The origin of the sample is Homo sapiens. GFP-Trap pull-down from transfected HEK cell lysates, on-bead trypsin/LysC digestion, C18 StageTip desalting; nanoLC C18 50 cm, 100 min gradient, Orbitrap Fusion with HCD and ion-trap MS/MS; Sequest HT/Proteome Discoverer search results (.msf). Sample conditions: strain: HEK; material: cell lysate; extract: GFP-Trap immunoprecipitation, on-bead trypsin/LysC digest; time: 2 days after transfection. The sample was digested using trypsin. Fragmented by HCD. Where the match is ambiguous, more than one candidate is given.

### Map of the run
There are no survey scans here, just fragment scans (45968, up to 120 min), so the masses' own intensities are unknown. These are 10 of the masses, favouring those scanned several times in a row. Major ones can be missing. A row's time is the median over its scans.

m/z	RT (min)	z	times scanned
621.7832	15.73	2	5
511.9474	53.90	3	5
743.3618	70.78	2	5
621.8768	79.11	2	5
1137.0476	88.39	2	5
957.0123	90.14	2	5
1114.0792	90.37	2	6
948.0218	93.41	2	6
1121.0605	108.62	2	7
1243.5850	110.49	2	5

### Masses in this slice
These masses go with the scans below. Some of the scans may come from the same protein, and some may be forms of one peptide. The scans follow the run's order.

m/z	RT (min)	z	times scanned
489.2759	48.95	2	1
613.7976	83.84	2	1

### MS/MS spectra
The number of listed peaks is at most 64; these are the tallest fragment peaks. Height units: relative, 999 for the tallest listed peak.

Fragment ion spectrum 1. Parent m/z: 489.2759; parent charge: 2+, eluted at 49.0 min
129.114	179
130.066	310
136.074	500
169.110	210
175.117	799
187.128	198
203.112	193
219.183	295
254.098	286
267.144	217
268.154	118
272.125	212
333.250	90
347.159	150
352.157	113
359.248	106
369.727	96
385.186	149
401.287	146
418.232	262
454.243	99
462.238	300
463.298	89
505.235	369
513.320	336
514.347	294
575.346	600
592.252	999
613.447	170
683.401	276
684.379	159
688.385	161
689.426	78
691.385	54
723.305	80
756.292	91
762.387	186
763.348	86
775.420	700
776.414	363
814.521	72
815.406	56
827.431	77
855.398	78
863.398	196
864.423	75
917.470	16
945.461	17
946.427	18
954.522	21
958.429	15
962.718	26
Annotation: Imm-R (129.114), y1 (175.117), b3-H2O (272.125), y3 (359.248), y4 (462.238), y5 (575.346), y6 (688.385), y7 (775.420), y7 isotope (776.414)
First choice: TTSILCLAR
Confidence in the match: probable, 90%

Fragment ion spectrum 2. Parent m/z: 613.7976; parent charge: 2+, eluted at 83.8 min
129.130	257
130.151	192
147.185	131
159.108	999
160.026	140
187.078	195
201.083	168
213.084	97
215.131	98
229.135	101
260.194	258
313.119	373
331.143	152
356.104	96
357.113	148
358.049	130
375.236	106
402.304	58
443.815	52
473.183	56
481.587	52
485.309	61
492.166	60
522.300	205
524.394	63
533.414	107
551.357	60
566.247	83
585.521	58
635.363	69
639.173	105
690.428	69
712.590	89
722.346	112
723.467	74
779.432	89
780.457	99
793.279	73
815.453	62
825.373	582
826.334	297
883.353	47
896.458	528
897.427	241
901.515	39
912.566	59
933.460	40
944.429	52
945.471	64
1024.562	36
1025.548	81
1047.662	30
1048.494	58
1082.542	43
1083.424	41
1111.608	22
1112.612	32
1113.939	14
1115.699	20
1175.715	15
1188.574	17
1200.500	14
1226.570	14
Annotation: y2 (260.194), b3-H2O (313.119), b3 (331.143), y3 (375.236), y4 (522.300), y5 (635.363), y8 (896.458), y9 (1082.542)
First choice: GSWACSIFDLK
Confidence in the match: probable, 90%

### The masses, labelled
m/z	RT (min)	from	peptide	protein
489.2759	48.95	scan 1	TTSILCLAR	RFC2
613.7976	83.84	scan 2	GSWACSIFDLK	DOCK7